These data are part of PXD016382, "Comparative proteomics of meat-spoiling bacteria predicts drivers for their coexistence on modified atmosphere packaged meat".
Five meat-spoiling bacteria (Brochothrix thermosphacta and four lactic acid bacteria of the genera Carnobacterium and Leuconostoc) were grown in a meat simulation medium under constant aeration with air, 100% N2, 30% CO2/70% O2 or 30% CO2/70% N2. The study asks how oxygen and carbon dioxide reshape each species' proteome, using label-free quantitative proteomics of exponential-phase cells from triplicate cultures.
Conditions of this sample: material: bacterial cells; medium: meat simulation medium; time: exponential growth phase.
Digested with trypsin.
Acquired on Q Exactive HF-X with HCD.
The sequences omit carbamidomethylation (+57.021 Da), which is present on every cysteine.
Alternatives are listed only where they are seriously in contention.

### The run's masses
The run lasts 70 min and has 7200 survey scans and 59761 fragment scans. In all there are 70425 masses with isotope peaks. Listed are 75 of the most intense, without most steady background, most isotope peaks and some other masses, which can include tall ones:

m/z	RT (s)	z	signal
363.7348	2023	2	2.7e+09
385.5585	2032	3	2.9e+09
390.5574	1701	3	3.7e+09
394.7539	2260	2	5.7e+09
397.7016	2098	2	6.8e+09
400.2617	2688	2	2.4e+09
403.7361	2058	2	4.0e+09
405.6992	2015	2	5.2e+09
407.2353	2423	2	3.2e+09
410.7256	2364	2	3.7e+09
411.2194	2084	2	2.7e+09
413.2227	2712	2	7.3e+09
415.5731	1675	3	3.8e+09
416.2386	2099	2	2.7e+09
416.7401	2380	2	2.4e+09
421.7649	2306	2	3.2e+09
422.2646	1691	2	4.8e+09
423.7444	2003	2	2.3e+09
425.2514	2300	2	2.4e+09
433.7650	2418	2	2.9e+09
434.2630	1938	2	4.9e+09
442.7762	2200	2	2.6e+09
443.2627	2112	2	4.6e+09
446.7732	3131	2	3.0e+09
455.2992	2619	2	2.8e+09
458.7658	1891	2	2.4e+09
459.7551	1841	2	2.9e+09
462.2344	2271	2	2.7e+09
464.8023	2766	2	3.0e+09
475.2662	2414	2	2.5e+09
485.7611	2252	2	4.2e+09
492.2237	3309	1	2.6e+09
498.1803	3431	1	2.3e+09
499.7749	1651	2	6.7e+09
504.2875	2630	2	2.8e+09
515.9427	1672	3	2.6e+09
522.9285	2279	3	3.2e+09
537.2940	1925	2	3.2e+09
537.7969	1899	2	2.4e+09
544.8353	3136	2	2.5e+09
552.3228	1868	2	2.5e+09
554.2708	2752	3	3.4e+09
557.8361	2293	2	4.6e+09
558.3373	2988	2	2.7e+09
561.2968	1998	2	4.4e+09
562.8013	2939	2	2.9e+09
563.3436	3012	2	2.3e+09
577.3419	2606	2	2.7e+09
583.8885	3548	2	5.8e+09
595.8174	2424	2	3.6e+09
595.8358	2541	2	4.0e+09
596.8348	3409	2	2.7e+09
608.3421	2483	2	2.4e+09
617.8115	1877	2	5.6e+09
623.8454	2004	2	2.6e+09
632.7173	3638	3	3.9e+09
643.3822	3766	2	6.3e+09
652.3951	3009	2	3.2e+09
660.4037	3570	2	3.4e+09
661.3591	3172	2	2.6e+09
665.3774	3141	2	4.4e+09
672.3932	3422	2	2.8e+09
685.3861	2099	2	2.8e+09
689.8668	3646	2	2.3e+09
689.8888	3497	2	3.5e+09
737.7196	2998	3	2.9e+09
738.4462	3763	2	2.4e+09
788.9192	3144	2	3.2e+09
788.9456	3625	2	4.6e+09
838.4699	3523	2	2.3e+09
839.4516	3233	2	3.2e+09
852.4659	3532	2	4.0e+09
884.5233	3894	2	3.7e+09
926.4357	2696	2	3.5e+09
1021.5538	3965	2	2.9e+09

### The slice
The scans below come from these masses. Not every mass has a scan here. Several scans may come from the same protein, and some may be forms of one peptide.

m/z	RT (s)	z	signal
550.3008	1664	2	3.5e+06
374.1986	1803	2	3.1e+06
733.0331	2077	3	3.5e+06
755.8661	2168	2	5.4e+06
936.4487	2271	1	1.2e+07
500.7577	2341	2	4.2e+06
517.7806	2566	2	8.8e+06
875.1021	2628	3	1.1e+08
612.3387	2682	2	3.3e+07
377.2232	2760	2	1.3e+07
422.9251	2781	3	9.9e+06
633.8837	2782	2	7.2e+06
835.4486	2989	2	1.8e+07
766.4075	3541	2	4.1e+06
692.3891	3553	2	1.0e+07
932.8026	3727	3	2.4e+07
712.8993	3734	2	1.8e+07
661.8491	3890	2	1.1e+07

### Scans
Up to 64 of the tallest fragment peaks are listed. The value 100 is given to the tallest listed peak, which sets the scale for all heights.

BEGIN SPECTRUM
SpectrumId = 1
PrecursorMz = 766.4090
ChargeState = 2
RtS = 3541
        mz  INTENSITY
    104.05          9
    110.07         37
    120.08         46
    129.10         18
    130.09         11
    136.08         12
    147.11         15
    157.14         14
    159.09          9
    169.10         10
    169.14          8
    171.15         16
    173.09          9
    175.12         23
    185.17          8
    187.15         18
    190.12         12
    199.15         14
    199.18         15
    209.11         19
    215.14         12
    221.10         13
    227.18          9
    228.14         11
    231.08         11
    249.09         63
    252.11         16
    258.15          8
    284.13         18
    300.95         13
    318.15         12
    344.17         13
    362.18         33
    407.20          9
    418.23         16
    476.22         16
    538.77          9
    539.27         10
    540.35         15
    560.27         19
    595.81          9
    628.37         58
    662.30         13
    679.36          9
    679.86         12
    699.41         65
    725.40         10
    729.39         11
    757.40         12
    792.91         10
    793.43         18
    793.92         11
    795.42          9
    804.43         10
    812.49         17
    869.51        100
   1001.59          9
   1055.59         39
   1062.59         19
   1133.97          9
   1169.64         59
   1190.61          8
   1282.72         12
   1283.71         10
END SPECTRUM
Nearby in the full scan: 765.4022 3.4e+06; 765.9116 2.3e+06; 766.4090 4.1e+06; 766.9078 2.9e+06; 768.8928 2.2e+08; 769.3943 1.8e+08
Fragment annotation:
y1 +R 175.12
y3 +GW 418.23
y5 +PI 628.37
y6 +A 699.41
y7 +I 812.49
y8 +G 869.51
y9 +W 1055.59
y10 +N 1169.64
y11 +I 1282.72
b2 +M[+15.9949]T 249.09
b3 +I 362.18
b4 +N 476.22
b5 +W 662.30
b2-H2O 231.08
b3-H2O 344.17
a2 221.10
prec-NH3^2 757.40
internal-AP 169.10
internal-TI-CO 187.15
internal-TI 215.14
internal-IN 228.14
immonium M 104.05
immonium W 159.09
Rank 1: M[+15.9949]TINWGIAPIGWR with an M+1 precursor (0.99)
Protein: Inosose dehydratase (iolE, A0A1D2KW87)

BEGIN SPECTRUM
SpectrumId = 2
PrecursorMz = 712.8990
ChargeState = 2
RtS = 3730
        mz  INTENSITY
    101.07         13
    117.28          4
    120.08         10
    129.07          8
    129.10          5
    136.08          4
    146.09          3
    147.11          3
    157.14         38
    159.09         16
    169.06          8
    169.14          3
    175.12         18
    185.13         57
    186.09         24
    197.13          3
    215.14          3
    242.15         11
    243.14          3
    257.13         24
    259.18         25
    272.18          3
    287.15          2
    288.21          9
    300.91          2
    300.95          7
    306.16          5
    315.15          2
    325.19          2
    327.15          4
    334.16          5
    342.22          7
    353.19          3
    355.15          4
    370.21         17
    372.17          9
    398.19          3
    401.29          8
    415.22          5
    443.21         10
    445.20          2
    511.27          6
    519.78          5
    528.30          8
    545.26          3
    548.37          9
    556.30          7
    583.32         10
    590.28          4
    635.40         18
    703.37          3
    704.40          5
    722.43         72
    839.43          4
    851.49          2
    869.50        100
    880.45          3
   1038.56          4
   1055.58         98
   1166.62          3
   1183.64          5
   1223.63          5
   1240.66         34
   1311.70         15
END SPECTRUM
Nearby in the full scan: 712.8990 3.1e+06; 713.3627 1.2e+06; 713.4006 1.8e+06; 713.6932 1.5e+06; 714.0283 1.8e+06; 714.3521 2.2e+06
Fragment annotation:
y1 +R 175.12
y2 +I 288.21
y3 +I 401.29
y4 +F 548.37
y5 +S 635.40
y6 +S 722.43
y7 +F 869.50
y8 +W 1055.58
y8^2 528.30
y9 +Q 1183.64
y10 +G 1240.66
y11 +A 1311.70
b2 +IA 185.13
b3 +G 242.15
b4 +Q 370.21
b5 +W 556.30
b6 +F 703.37
y7-H2O 851.49
y8-NH3 1038.56
y8-NH3^2 519.78
y9-NH3 1166.62
y9-H2O^2 583.32
y10-NH3 1223.63
b4-NH3 353.19
a2 157.14
a4 342.22
internal-AG 129.07
internal-GQ 186.09
internal-AGQ 257.13
internal-QW-CO 287.15
internal-WF-CO 306.16
internal-QW 315.15
internal-WF 334.16
internal-GQW 372.17
internal-AGQW 443.21
immonium Q 101.07
immonium F 120.08
immonium W 159.09
Rank 1: IAGQWFSSFIIR (0.99)
Protein: Inosose dehydratase (iolE, A0A1D2KW87)

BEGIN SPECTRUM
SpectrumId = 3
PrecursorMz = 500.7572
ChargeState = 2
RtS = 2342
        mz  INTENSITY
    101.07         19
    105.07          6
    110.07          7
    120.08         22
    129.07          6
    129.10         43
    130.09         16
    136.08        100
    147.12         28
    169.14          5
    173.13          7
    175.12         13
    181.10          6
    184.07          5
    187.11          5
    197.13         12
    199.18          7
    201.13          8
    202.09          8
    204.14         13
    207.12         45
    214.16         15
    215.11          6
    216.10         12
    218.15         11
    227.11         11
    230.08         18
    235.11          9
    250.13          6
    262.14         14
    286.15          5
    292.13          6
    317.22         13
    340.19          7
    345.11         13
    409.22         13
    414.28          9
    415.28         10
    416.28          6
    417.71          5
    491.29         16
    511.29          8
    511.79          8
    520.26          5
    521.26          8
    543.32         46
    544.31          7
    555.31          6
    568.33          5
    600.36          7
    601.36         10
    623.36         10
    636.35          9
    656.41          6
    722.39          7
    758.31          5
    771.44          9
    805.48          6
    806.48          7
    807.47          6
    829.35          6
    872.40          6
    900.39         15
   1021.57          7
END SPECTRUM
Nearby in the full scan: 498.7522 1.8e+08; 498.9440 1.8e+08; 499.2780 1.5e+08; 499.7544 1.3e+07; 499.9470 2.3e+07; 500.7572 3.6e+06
Fragment annotation:
y1 +K 147.12
y2 +G 204.14
y3 +I 317.22
y5 +PE 543.32
y6 +I 656.41
y7 +D 771.44
b2 +ND 230.08
b3 +D 345.11
y1-H2O 129.10
y1-NH3 130.09
y2-NH3 187.11
a2 202.09
internal-IPE 340.19
Rank 1: NDDIPEIGK (0.99)
Protein: Inosose dehydratase (iolE, A0A1D2KW87)

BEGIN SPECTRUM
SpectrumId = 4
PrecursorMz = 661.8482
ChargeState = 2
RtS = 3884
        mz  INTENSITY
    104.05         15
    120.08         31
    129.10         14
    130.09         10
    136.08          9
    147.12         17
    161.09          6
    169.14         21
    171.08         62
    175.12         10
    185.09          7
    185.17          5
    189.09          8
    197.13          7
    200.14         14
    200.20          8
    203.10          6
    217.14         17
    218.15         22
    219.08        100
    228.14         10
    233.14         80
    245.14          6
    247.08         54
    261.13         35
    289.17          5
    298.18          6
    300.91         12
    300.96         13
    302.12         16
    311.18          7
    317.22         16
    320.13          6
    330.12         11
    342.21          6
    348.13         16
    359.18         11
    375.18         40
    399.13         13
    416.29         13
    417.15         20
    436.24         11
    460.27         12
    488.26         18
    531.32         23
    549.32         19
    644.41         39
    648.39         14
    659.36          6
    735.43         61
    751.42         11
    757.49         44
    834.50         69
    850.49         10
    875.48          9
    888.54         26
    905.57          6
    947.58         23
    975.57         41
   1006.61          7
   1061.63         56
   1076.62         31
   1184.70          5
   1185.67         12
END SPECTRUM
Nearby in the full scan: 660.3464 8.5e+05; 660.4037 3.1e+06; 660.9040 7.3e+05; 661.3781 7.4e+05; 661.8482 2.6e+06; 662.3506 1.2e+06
Fragment annotation:
y1 +K 147.12
y2 +A 218.15
y3 +V 317.22
y4 +V 416.29
y5 +D 531.32
y6 +L 644.41
y7 +L 757.49
y8 +M 888.54
y9 +S 975.57
y10 +T 1076.62
b2 +DM 247.08
b3 +T 348.13
y1-H2O 129.10
y1-NH3 130.09
y2-H2O 200.14
b3-H2O 330.12
b4-H2O 417.15
a2 219.08
a3 320.13
internal-LLD 342.21
immonium M 104.05
Rank 1: DMTSMLLDVVAK (0.99)
Protein: Penicillin-binding protein (CNY62_03345, A0A1D2LJQ6)
Another precursor seems to contribute: M[+15.9949]INIVSVLFNR, 2+, precursor 661.38. Ions: y1 175.12, b2 261.13, y2 289.17, b3 375.18, y3 436.24, b4 488.26, y4 549.32, y5 648.39, y6 735.43, y7 834.50, y8 947.58, y9 1061.63

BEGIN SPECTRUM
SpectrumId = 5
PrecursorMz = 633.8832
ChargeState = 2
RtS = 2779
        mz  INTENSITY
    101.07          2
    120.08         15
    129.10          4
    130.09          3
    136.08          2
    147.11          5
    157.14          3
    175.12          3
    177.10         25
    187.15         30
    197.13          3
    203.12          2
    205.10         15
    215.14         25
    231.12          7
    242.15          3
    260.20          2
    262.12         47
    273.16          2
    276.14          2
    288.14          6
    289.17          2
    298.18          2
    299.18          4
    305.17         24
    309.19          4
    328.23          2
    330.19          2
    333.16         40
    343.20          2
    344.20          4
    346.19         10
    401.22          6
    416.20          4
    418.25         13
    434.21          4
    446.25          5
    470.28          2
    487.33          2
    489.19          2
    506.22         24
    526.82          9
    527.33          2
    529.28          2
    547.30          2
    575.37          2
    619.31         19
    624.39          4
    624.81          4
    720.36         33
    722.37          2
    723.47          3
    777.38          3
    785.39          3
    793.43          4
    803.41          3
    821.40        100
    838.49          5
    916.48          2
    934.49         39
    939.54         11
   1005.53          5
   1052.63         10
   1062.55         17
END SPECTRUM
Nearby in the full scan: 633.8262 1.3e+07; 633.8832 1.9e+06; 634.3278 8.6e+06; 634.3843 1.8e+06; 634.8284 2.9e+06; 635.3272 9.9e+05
Fragment annotation:
y1 +K 147.11
y2 +I 260.20
y4 +QV 487.33
y5 +H 624.39
y7 +DV 838.49
y8 +T 939.54
y8^2 470.28
y9 +L 1052.63
y9^2 526.82
b2 +TL 215.14
b3 +L 328.23
y1-H2O 129.10
y1-NH3 130.09
b2-H2O 197.13
a2 187.15
immonium Q 101.07
Rank 1: TLLTDVHQVIK (0.99)
Protein: DUF1189 domain-containing protein (CNY62_01920, A0A1D2LTE8)
Another precursor seems to contribute: GFGAITTLCGGGR, 2+, precursor 633.83. Ions: y1 175.12, b2 205.10, b3 262.12, y3 289.17, b4 333.16, y4 346.19, b5 446.25, y5 506.22, b6 547.30, y6 619.31, y7 720.36, y8 821.40, y9 934.49, y10 1005.53, y11 1062.55

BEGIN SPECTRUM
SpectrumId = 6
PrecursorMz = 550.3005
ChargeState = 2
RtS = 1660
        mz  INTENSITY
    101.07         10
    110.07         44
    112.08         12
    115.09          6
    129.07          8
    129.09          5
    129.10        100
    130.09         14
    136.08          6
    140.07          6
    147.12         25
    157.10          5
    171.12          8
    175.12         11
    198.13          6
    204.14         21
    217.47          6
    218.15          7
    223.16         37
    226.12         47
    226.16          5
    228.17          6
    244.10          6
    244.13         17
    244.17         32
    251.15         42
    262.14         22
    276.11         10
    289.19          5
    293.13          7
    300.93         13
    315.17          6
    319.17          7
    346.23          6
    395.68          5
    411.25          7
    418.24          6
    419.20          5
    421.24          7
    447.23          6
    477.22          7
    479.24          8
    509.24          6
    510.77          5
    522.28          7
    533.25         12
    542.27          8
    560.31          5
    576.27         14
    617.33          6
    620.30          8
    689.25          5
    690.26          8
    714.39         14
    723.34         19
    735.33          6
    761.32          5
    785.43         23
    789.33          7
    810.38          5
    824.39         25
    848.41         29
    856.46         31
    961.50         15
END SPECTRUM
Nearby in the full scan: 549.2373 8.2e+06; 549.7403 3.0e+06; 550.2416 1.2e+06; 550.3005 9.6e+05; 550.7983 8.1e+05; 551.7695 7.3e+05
Fragment annotation: nothing assigned
Rank 1: no confident match

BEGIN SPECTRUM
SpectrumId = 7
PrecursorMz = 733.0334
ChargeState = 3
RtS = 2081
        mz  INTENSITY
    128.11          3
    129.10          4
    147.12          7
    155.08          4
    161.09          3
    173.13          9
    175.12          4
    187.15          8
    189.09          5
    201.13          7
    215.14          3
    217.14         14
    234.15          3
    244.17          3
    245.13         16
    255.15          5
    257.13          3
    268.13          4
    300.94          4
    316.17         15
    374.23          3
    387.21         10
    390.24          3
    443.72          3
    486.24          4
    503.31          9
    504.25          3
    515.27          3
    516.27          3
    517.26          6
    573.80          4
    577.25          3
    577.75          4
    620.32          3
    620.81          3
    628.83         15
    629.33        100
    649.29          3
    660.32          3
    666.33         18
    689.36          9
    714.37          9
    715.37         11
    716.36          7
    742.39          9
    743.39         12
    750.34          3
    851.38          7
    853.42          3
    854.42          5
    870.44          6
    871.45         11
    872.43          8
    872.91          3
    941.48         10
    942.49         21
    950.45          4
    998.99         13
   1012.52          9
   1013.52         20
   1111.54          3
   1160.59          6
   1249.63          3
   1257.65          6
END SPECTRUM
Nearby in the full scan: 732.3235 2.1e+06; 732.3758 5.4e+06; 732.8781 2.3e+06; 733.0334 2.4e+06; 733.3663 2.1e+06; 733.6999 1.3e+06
Fragment annotation:
y1 +K 147.12
y2 +S 234.15
y6 649.29
y7 +T 750.34
y8 +T 851.38
y10 +FI 1111.54
y18^2 950.45
y19^2 +P 998.99
y19^3 666.33
b2 +VT 201.13
y1-H2O 129.10
b14-H2O^2 715.37
a2 173.13
Rank 1: VTPGVGAHTHEFITTGQDDSK (0.90)
Protein: Diaminopimelate decarboxylase (lysA, A0A1D2KJ48)

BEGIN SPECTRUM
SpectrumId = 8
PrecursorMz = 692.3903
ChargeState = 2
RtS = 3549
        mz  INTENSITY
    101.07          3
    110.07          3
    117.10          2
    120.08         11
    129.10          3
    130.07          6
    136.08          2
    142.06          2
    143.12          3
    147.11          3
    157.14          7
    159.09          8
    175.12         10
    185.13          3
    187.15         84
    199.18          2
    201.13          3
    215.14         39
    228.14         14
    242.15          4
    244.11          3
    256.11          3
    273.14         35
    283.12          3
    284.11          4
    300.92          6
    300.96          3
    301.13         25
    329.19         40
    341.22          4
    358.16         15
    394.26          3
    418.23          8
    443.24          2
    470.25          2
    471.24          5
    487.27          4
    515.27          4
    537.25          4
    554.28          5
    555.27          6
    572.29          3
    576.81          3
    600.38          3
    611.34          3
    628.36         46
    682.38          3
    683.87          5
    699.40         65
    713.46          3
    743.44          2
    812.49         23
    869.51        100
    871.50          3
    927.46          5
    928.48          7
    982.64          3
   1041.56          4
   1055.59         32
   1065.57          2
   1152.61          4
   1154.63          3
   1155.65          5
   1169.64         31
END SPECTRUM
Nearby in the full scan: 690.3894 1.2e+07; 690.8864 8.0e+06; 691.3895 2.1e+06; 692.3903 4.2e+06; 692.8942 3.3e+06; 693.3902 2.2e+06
Fragment annotation:
y1 +R 175.12
y3 +GW 418.23
y5 +PI 628.36
y6 +A 699.40
y7 +I 812.49
y8 +G 869.51
y9 +W 1055.59
y10 +N 1169.64
b2 +TI 215.14
b3 +N 329.19
b4 +W 515.27
b5 +G 572.29
y5-NH3 611.34
y6-NH3 682.38
y10-NH3 1152.61
y10-NH3^2 576.81
b5-H2O 554.28
b5-NH3 555.27
a2 187.15
a4 487.27
prec-NH3^2 683.87
internal-IA-CO 157.14
internal-IA 185.13
internal-IN 228.14
internal-GIA 242.15
internal-WG 244.11
internal-NW-CO 273.14
internal-NW 301.13
internal-NWG 358.16
internal-INWG 471.24
immonium W 159.09
Rank 1: TINWGIAPIGWR (0.99)
Protein: Inosose dehydratase (iolE, A0A1D2KW87)

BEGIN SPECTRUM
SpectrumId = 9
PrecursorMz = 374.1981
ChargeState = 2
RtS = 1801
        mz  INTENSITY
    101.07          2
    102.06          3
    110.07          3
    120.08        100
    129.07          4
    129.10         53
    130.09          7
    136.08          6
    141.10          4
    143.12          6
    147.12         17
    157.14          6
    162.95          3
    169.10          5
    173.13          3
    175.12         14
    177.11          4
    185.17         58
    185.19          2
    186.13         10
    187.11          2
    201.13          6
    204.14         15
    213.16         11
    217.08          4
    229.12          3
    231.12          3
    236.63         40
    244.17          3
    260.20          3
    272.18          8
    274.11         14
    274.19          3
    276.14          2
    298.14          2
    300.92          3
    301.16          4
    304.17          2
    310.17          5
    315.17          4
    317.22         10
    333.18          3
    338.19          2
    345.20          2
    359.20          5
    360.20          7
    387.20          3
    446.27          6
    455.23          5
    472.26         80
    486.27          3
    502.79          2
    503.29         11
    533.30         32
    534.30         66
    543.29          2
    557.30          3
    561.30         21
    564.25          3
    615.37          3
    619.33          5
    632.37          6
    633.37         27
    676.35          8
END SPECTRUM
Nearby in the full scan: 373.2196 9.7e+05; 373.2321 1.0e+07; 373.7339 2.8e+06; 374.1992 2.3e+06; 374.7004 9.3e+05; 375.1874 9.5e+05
Fragment annotation:
y1 +R 175.12
y2 +E 304.17
y4 +PA 472.26
y4^2 236.63
y5 +F 619.33
y5^2 310.17
y6 +G 676.35
b2 +AG 129.07
b3 +F 276.14
y4-NH3 455.23
a2 101.07
internal-PAE 298.14
immonium E 102.06
immonium F 120.08
Rank 1: AGFPAER (0.95)
Protein: Diaminopimelate decarboxylase (lysA, A0A1D2KJ48)

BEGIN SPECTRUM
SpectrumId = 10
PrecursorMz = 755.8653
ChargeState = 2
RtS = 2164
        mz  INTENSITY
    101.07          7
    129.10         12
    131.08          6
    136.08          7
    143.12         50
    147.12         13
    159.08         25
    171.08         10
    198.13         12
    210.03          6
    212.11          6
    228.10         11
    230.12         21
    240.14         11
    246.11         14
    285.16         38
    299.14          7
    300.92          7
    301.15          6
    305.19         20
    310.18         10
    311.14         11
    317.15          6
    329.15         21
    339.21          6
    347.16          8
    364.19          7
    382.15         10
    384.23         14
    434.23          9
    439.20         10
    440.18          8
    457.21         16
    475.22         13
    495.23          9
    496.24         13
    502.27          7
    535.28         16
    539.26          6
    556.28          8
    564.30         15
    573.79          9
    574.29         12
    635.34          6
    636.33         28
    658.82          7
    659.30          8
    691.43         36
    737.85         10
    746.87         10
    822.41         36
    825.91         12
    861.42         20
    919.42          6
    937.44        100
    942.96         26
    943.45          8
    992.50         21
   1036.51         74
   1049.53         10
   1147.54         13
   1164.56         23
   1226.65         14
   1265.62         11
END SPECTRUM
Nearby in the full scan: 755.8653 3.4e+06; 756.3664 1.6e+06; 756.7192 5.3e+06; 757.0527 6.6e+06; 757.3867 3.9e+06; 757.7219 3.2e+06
Fragment annotation:
y1 +K 147.12
y3 +GT 305.19
y4 +E 434.23
y5 +T 535.28
y6 +T 636.33
y7 +W 822.41
y8 +D 937.44
y9 +V 1036.51
y10 +Q 1164.56
y11 +T 1265.62
b2 +TG 159.08
b3 +S 246.11
b4 +T 347.16
b5 +Q 475.22
b6 +V 574.29
y1-H2O 129.10
y8-H2O 919.42
y10-NH3 1147.54
y10-H2O^2 573.79
b3-H2O 228.10
b4-H2O 329.15
b5-H2O 457.21
b6-H2O 556.28
a2 131.08
prec-H2O^2 746.87
internal-TQ-H2O 212.11
internal-TQ 230.12
internal-STQ-H2O 299.14
internal-STQ 317.15
immonium Q 101.07
Rank 1: TGSTQVDWTTEGTK (0.99)
Protein: Penicillin-binding protein (CNY62_03345, A0A1D2LJQ6)

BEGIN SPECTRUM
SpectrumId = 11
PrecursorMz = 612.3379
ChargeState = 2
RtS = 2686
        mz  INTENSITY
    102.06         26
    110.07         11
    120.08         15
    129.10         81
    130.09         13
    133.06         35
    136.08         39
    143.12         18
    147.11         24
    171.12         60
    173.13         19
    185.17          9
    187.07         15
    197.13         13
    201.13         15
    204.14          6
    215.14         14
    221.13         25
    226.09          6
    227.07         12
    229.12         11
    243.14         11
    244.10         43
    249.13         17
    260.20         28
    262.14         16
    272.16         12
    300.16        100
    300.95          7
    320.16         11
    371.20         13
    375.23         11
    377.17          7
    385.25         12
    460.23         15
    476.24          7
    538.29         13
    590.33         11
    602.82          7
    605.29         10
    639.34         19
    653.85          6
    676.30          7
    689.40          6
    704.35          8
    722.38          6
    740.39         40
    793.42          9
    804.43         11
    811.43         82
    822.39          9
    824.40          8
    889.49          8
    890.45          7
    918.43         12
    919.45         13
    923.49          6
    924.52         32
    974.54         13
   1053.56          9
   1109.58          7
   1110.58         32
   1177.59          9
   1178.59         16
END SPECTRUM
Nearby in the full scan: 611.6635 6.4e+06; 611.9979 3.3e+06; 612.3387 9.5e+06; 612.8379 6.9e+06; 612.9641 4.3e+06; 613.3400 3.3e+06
Fragment annotation:
y1 +K 147.11
y2 +L 260.20
y3 +D 375.23
y4 +Y 538.29
y5 +T 639.34
y6 +T 740.39
y7 +A 811.43
y8 +I 924.52
y9 +E 1053.56
y10 +G 1110.58
b2 +LG 171.12
b3 +E 300.16
y1-H2O 129.10
y1-NH3 130.09
y6-H2O 722.38
y7-H2O 793.42
a2 143.12
a3 272.16
internal-GE 187.07
internal-DL-CO 201.13
internal-EI-CO 215.14
internal-DL 229.12
internal-EI 243.14
internal-GEIA 371.20
immonium E 102.06
immonium Y 136.08
Rank 1: LGEIATTYDLK (0.99)
Protein: Inosose dehydratase (iolE, A0A1D2KW87)

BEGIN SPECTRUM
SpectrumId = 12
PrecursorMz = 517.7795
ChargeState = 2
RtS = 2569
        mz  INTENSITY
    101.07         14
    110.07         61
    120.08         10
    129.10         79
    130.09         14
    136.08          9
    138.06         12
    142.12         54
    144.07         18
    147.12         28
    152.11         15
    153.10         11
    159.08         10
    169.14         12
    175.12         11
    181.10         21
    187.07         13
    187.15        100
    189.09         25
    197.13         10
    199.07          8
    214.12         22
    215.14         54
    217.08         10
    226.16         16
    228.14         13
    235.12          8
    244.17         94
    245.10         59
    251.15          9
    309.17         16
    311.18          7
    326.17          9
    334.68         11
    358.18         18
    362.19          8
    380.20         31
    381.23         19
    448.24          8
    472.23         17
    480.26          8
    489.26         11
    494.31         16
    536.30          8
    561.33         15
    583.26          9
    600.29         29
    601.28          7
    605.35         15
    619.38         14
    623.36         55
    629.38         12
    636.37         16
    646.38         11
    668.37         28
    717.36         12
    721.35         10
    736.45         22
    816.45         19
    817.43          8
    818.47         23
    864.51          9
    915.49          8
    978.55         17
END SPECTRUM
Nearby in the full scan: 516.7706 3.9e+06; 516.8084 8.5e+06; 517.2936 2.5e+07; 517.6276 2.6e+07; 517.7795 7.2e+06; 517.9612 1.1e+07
Fragment annotation:
y1 +K 147.12
y4 +DSV 448.24
y5 +I 561.33
y7^2 +SI 381.23
y8 +G 818.47
b2 +DT 217.08
y1-H2O 129.10
y1-NH3 130.09
b2-H2O 199.07
a2 189.09
Rank 1: DTGSIIDSVK (0.90)
Protein: Penicillin-binding protein (CNY62_03345, A0A1D2LJQ6)
Another precursor seems to contribute: ITPM[+15.9949]INQIELHPK, 3+, precursor 517.29. Ions: b2 215.14, y2 244.17, y4 494.31, y5 623.36, y6 736.45, y7 864.51, y8 978.55

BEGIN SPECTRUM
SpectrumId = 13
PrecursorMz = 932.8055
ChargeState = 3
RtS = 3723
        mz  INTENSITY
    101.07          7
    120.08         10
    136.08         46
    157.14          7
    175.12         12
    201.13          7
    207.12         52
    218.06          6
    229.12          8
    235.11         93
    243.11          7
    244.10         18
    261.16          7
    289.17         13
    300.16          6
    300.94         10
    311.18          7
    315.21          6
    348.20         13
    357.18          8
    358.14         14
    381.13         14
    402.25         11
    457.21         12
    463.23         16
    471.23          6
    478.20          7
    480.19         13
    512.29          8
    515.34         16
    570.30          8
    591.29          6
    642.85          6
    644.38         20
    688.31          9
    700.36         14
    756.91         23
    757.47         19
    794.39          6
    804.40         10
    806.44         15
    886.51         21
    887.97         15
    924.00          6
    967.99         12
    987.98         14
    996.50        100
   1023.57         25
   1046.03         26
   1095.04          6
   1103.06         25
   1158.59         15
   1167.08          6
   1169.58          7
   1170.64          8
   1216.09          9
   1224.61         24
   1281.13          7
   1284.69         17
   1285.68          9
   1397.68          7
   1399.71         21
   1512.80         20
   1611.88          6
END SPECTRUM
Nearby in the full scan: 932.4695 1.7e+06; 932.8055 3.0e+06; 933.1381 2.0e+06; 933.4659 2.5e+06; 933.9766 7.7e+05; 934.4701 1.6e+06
Fragment annotation:
y1 +R 175.12
y2 +N 289.17
y3 +L 402.25
y4 +L 515.34
y5 +E 644.38
y6 +I 757.47
y7 +E 886.51
y8 +H 1023.57
y8^2 512.29
y9 +F 1170.64
y10 +N 1284.69
y10^2 642.85
y11 +D 1399.71
y11^2 700.36
y12 +I 1512.80
y12^2 756.91
y13 +V 1611.88
y13^2 806.44
y14^2 +Y 887.97
y15^2 +C 967.99
y16^2 +G 996.50
y17^2 +V 1046.03
y18^2 +N 1103.06
y19^2 +Q 1167.08
y20^2 +D 1224.61
y21^2 +I 1281.13
b2 +YA 235.11
b3 +I 348.20
b4 +D 463.23
b5 +Q 591.29
b7 +NV 804.40
y16-NH3^2 987.98
y19-NH3^2 1158.59
y20-NH3^2 1216.09
b6-NH3 688.31
a2 207.12
internal-ID-CO 201.13
internal-GC 218.06
internal-ID 229.12
internal-QN 243.11
internal-DQ 244.10
internal-AID 300.16
internal-IDQ 357.18
internal-DQN 358.14
internal-GCY 381.13
internal-DQNV 457.21
internal-IDQN 471.23
immonium Q 101.07
immonium F 120.08
immonium Y 136.08
Rank 1: YAIDQNVGCYVIDNFHEIELLNR with an M+1 precursor (0.99)
Protein: Diaminopimelate decarboxylase (lysA, A0A1D2KJ48)

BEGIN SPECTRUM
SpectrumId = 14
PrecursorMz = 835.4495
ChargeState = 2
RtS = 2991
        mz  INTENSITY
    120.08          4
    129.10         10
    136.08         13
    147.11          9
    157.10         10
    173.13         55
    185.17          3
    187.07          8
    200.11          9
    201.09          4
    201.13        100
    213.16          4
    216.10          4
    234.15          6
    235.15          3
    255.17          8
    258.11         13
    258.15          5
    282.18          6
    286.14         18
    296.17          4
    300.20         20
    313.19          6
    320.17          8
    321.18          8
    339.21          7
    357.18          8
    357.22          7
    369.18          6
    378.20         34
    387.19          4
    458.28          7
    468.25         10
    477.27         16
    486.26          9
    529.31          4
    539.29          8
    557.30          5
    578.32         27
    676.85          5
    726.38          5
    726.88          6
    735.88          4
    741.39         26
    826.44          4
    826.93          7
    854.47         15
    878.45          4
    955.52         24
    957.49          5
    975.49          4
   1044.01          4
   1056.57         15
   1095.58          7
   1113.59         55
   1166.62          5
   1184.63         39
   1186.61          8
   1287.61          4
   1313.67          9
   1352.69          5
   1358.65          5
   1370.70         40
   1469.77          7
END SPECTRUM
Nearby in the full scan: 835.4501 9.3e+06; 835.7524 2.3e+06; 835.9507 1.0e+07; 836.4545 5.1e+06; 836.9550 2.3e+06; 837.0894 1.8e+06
Fragment annotation:
y1 +K 147.11
y2 +S 234.15
y3 +S 321.18
y4 +G 378.20
y5 +V 477.27
y6 +T 578.32
y7 +Y 741.39
y8 +L 854.47
y9 +T 955.52
y10 +T 1056.57
y11 +G 1113.59
y12 +A 1184.63
y13 +E 1313.67
y14 +G 1370.70
y15 +V 1469.77
b2 +SL 201.13
b3 +V 300.20
b4 +G 357.22
b5 +E 486.26
b6 +A 557.30
y1-H2O 129.10
y11-H2O 1095.58
y12-H2O 1166.62
y14-H2O 1352.69
y14-H2O^2 676.85
y15-H2O^2 726.38
b3-H2O 282.18
b4-H2O 339.21
b5-H2O 468.25
b6-H2O 539.29
a2 173.13
a6 529.31
prec-H2O^2 826.44
prec-NH3^2 826.93
internal-VG 157.10
internal-LV-CO 185.17
internal-GE 187.07
internal-EA 201.09
internal-LV 213.16
internal-GEA 258.11
internal-TVG 258.15
internal-VGE 286.14
internal-VGEA 357.18
immonium Y 136.08
y15-H2O^2 13C 726.88
Rank 1: SLVGEAGTTLYTVGSSK (0.99)
Protein: Diaminopimelate decarboxylase (lysA, A0A1D2KJ48)

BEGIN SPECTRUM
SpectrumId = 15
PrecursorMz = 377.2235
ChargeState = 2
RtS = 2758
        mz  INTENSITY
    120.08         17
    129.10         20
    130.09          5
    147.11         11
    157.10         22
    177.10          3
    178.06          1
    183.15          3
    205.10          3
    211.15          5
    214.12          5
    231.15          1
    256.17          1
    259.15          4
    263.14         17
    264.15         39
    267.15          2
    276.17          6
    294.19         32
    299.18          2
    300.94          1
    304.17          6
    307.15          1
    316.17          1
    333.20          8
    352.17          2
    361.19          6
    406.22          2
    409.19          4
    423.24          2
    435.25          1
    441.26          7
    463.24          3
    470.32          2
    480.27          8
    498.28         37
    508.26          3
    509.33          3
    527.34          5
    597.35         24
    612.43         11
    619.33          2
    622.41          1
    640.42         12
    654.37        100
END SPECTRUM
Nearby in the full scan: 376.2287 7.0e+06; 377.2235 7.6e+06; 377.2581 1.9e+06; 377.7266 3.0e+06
Fragment annotation:
y1 +K 147.11
y2 +F 294.19
y3 +F 441.26
y4 +G 498.28
y5 +V 597.35
y5^2 299.18
y6 +G 654.37
b2 +VG 157.10
b3 +V 256.17
y1-NH3 130.09
y2-H2O 276.17
y3-H2O 423.24
y4-H2O 480.27
a2 129.10
internal-GF-CO 177.10
internal-GF 205.10
internal-GVG 214.12
internal-VGF 304.17
internal-GFF 352.17
internal-GVGF 361.19
immonium F 120.08
Rank 1: VGVGFFK (0.99)
Protein: DUF1189 domain-containing protein (CNY62_01920, A0A1D2LTE8)

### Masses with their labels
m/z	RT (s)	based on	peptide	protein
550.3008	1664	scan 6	unlabelled	-
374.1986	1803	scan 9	AGFPAER	lysA
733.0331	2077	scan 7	VTPGVGAHTHEFITTGQDDSK	lysA
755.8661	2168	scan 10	TGSTQVDWTTEGTK	Penicillin-binding protein (A0A1D2LJQ6)
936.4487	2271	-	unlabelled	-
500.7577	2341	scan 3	NDDIPEIGK	iolE
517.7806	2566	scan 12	DTGSIIDSVK	Penicillin-binding protein (A0A1D2LJQ6)
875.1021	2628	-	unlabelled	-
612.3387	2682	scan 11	LGEIATTYDLK	iolE
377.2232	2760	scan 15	VGVGFFK	DUF1189 domain-containing protein (A0A1D2LTE8)
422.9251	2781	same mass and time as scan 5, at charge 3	TLLTDVHQVIK	DUF1189 domain-containing protein (A0A1D2LTE8)
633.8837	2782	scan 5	TLLTDVHQVIK	DUF1189 domain-containing protein (A0A1D2LTE8)
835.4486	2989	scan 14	SLVGEAGTTLYTVGSSK	lysA
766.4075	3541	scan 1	M[+15.9949]TINWGIAPIGWR with an M+1 precursor	iolE
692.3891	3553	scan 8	TINWGIAPIGWR	iolE
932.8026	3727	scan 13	YAIDQNVGCYVIDNFHEIELLNR with an M+1 precursor	lysA
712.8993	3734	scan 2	IAGQWFSSFIIR	iolE
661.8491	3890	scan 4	DMTSMLLDVVAK	Penicillin-binding protein (A0A1D2LJQ6)

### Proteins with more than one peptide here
- Scans 1, 2, 3, 8 and 11: 5 peptides of Inosose dehydratase (iolE, A0A1D2KW87). These scans cover residues 1-22, 64-75 and 138-148 of its 293 residues.
- Scans 4, 10 and 12: 3 peptides of Penicillin-binding protein (CNY62_03345, A0A1D2LJQ6). These scans cover residues 540-551, 568-581 and 663-672 of its 699 residues.
- Scans 5 and 15: 2 peptides of DUF1189 domain-containing protein (CNY62_01920, A0A1D2LTE8). These scans cover residues 53-63 and 115-121 of its 265 residues.
- Scans 7, 9, 13 and 14: 4 peptides of Diaminopimelate decarboxylase (lysA, A0A1D2KJ48). These scans cover residues 98-104, 119-141, 156-176 and 294-310 of its 436 residues.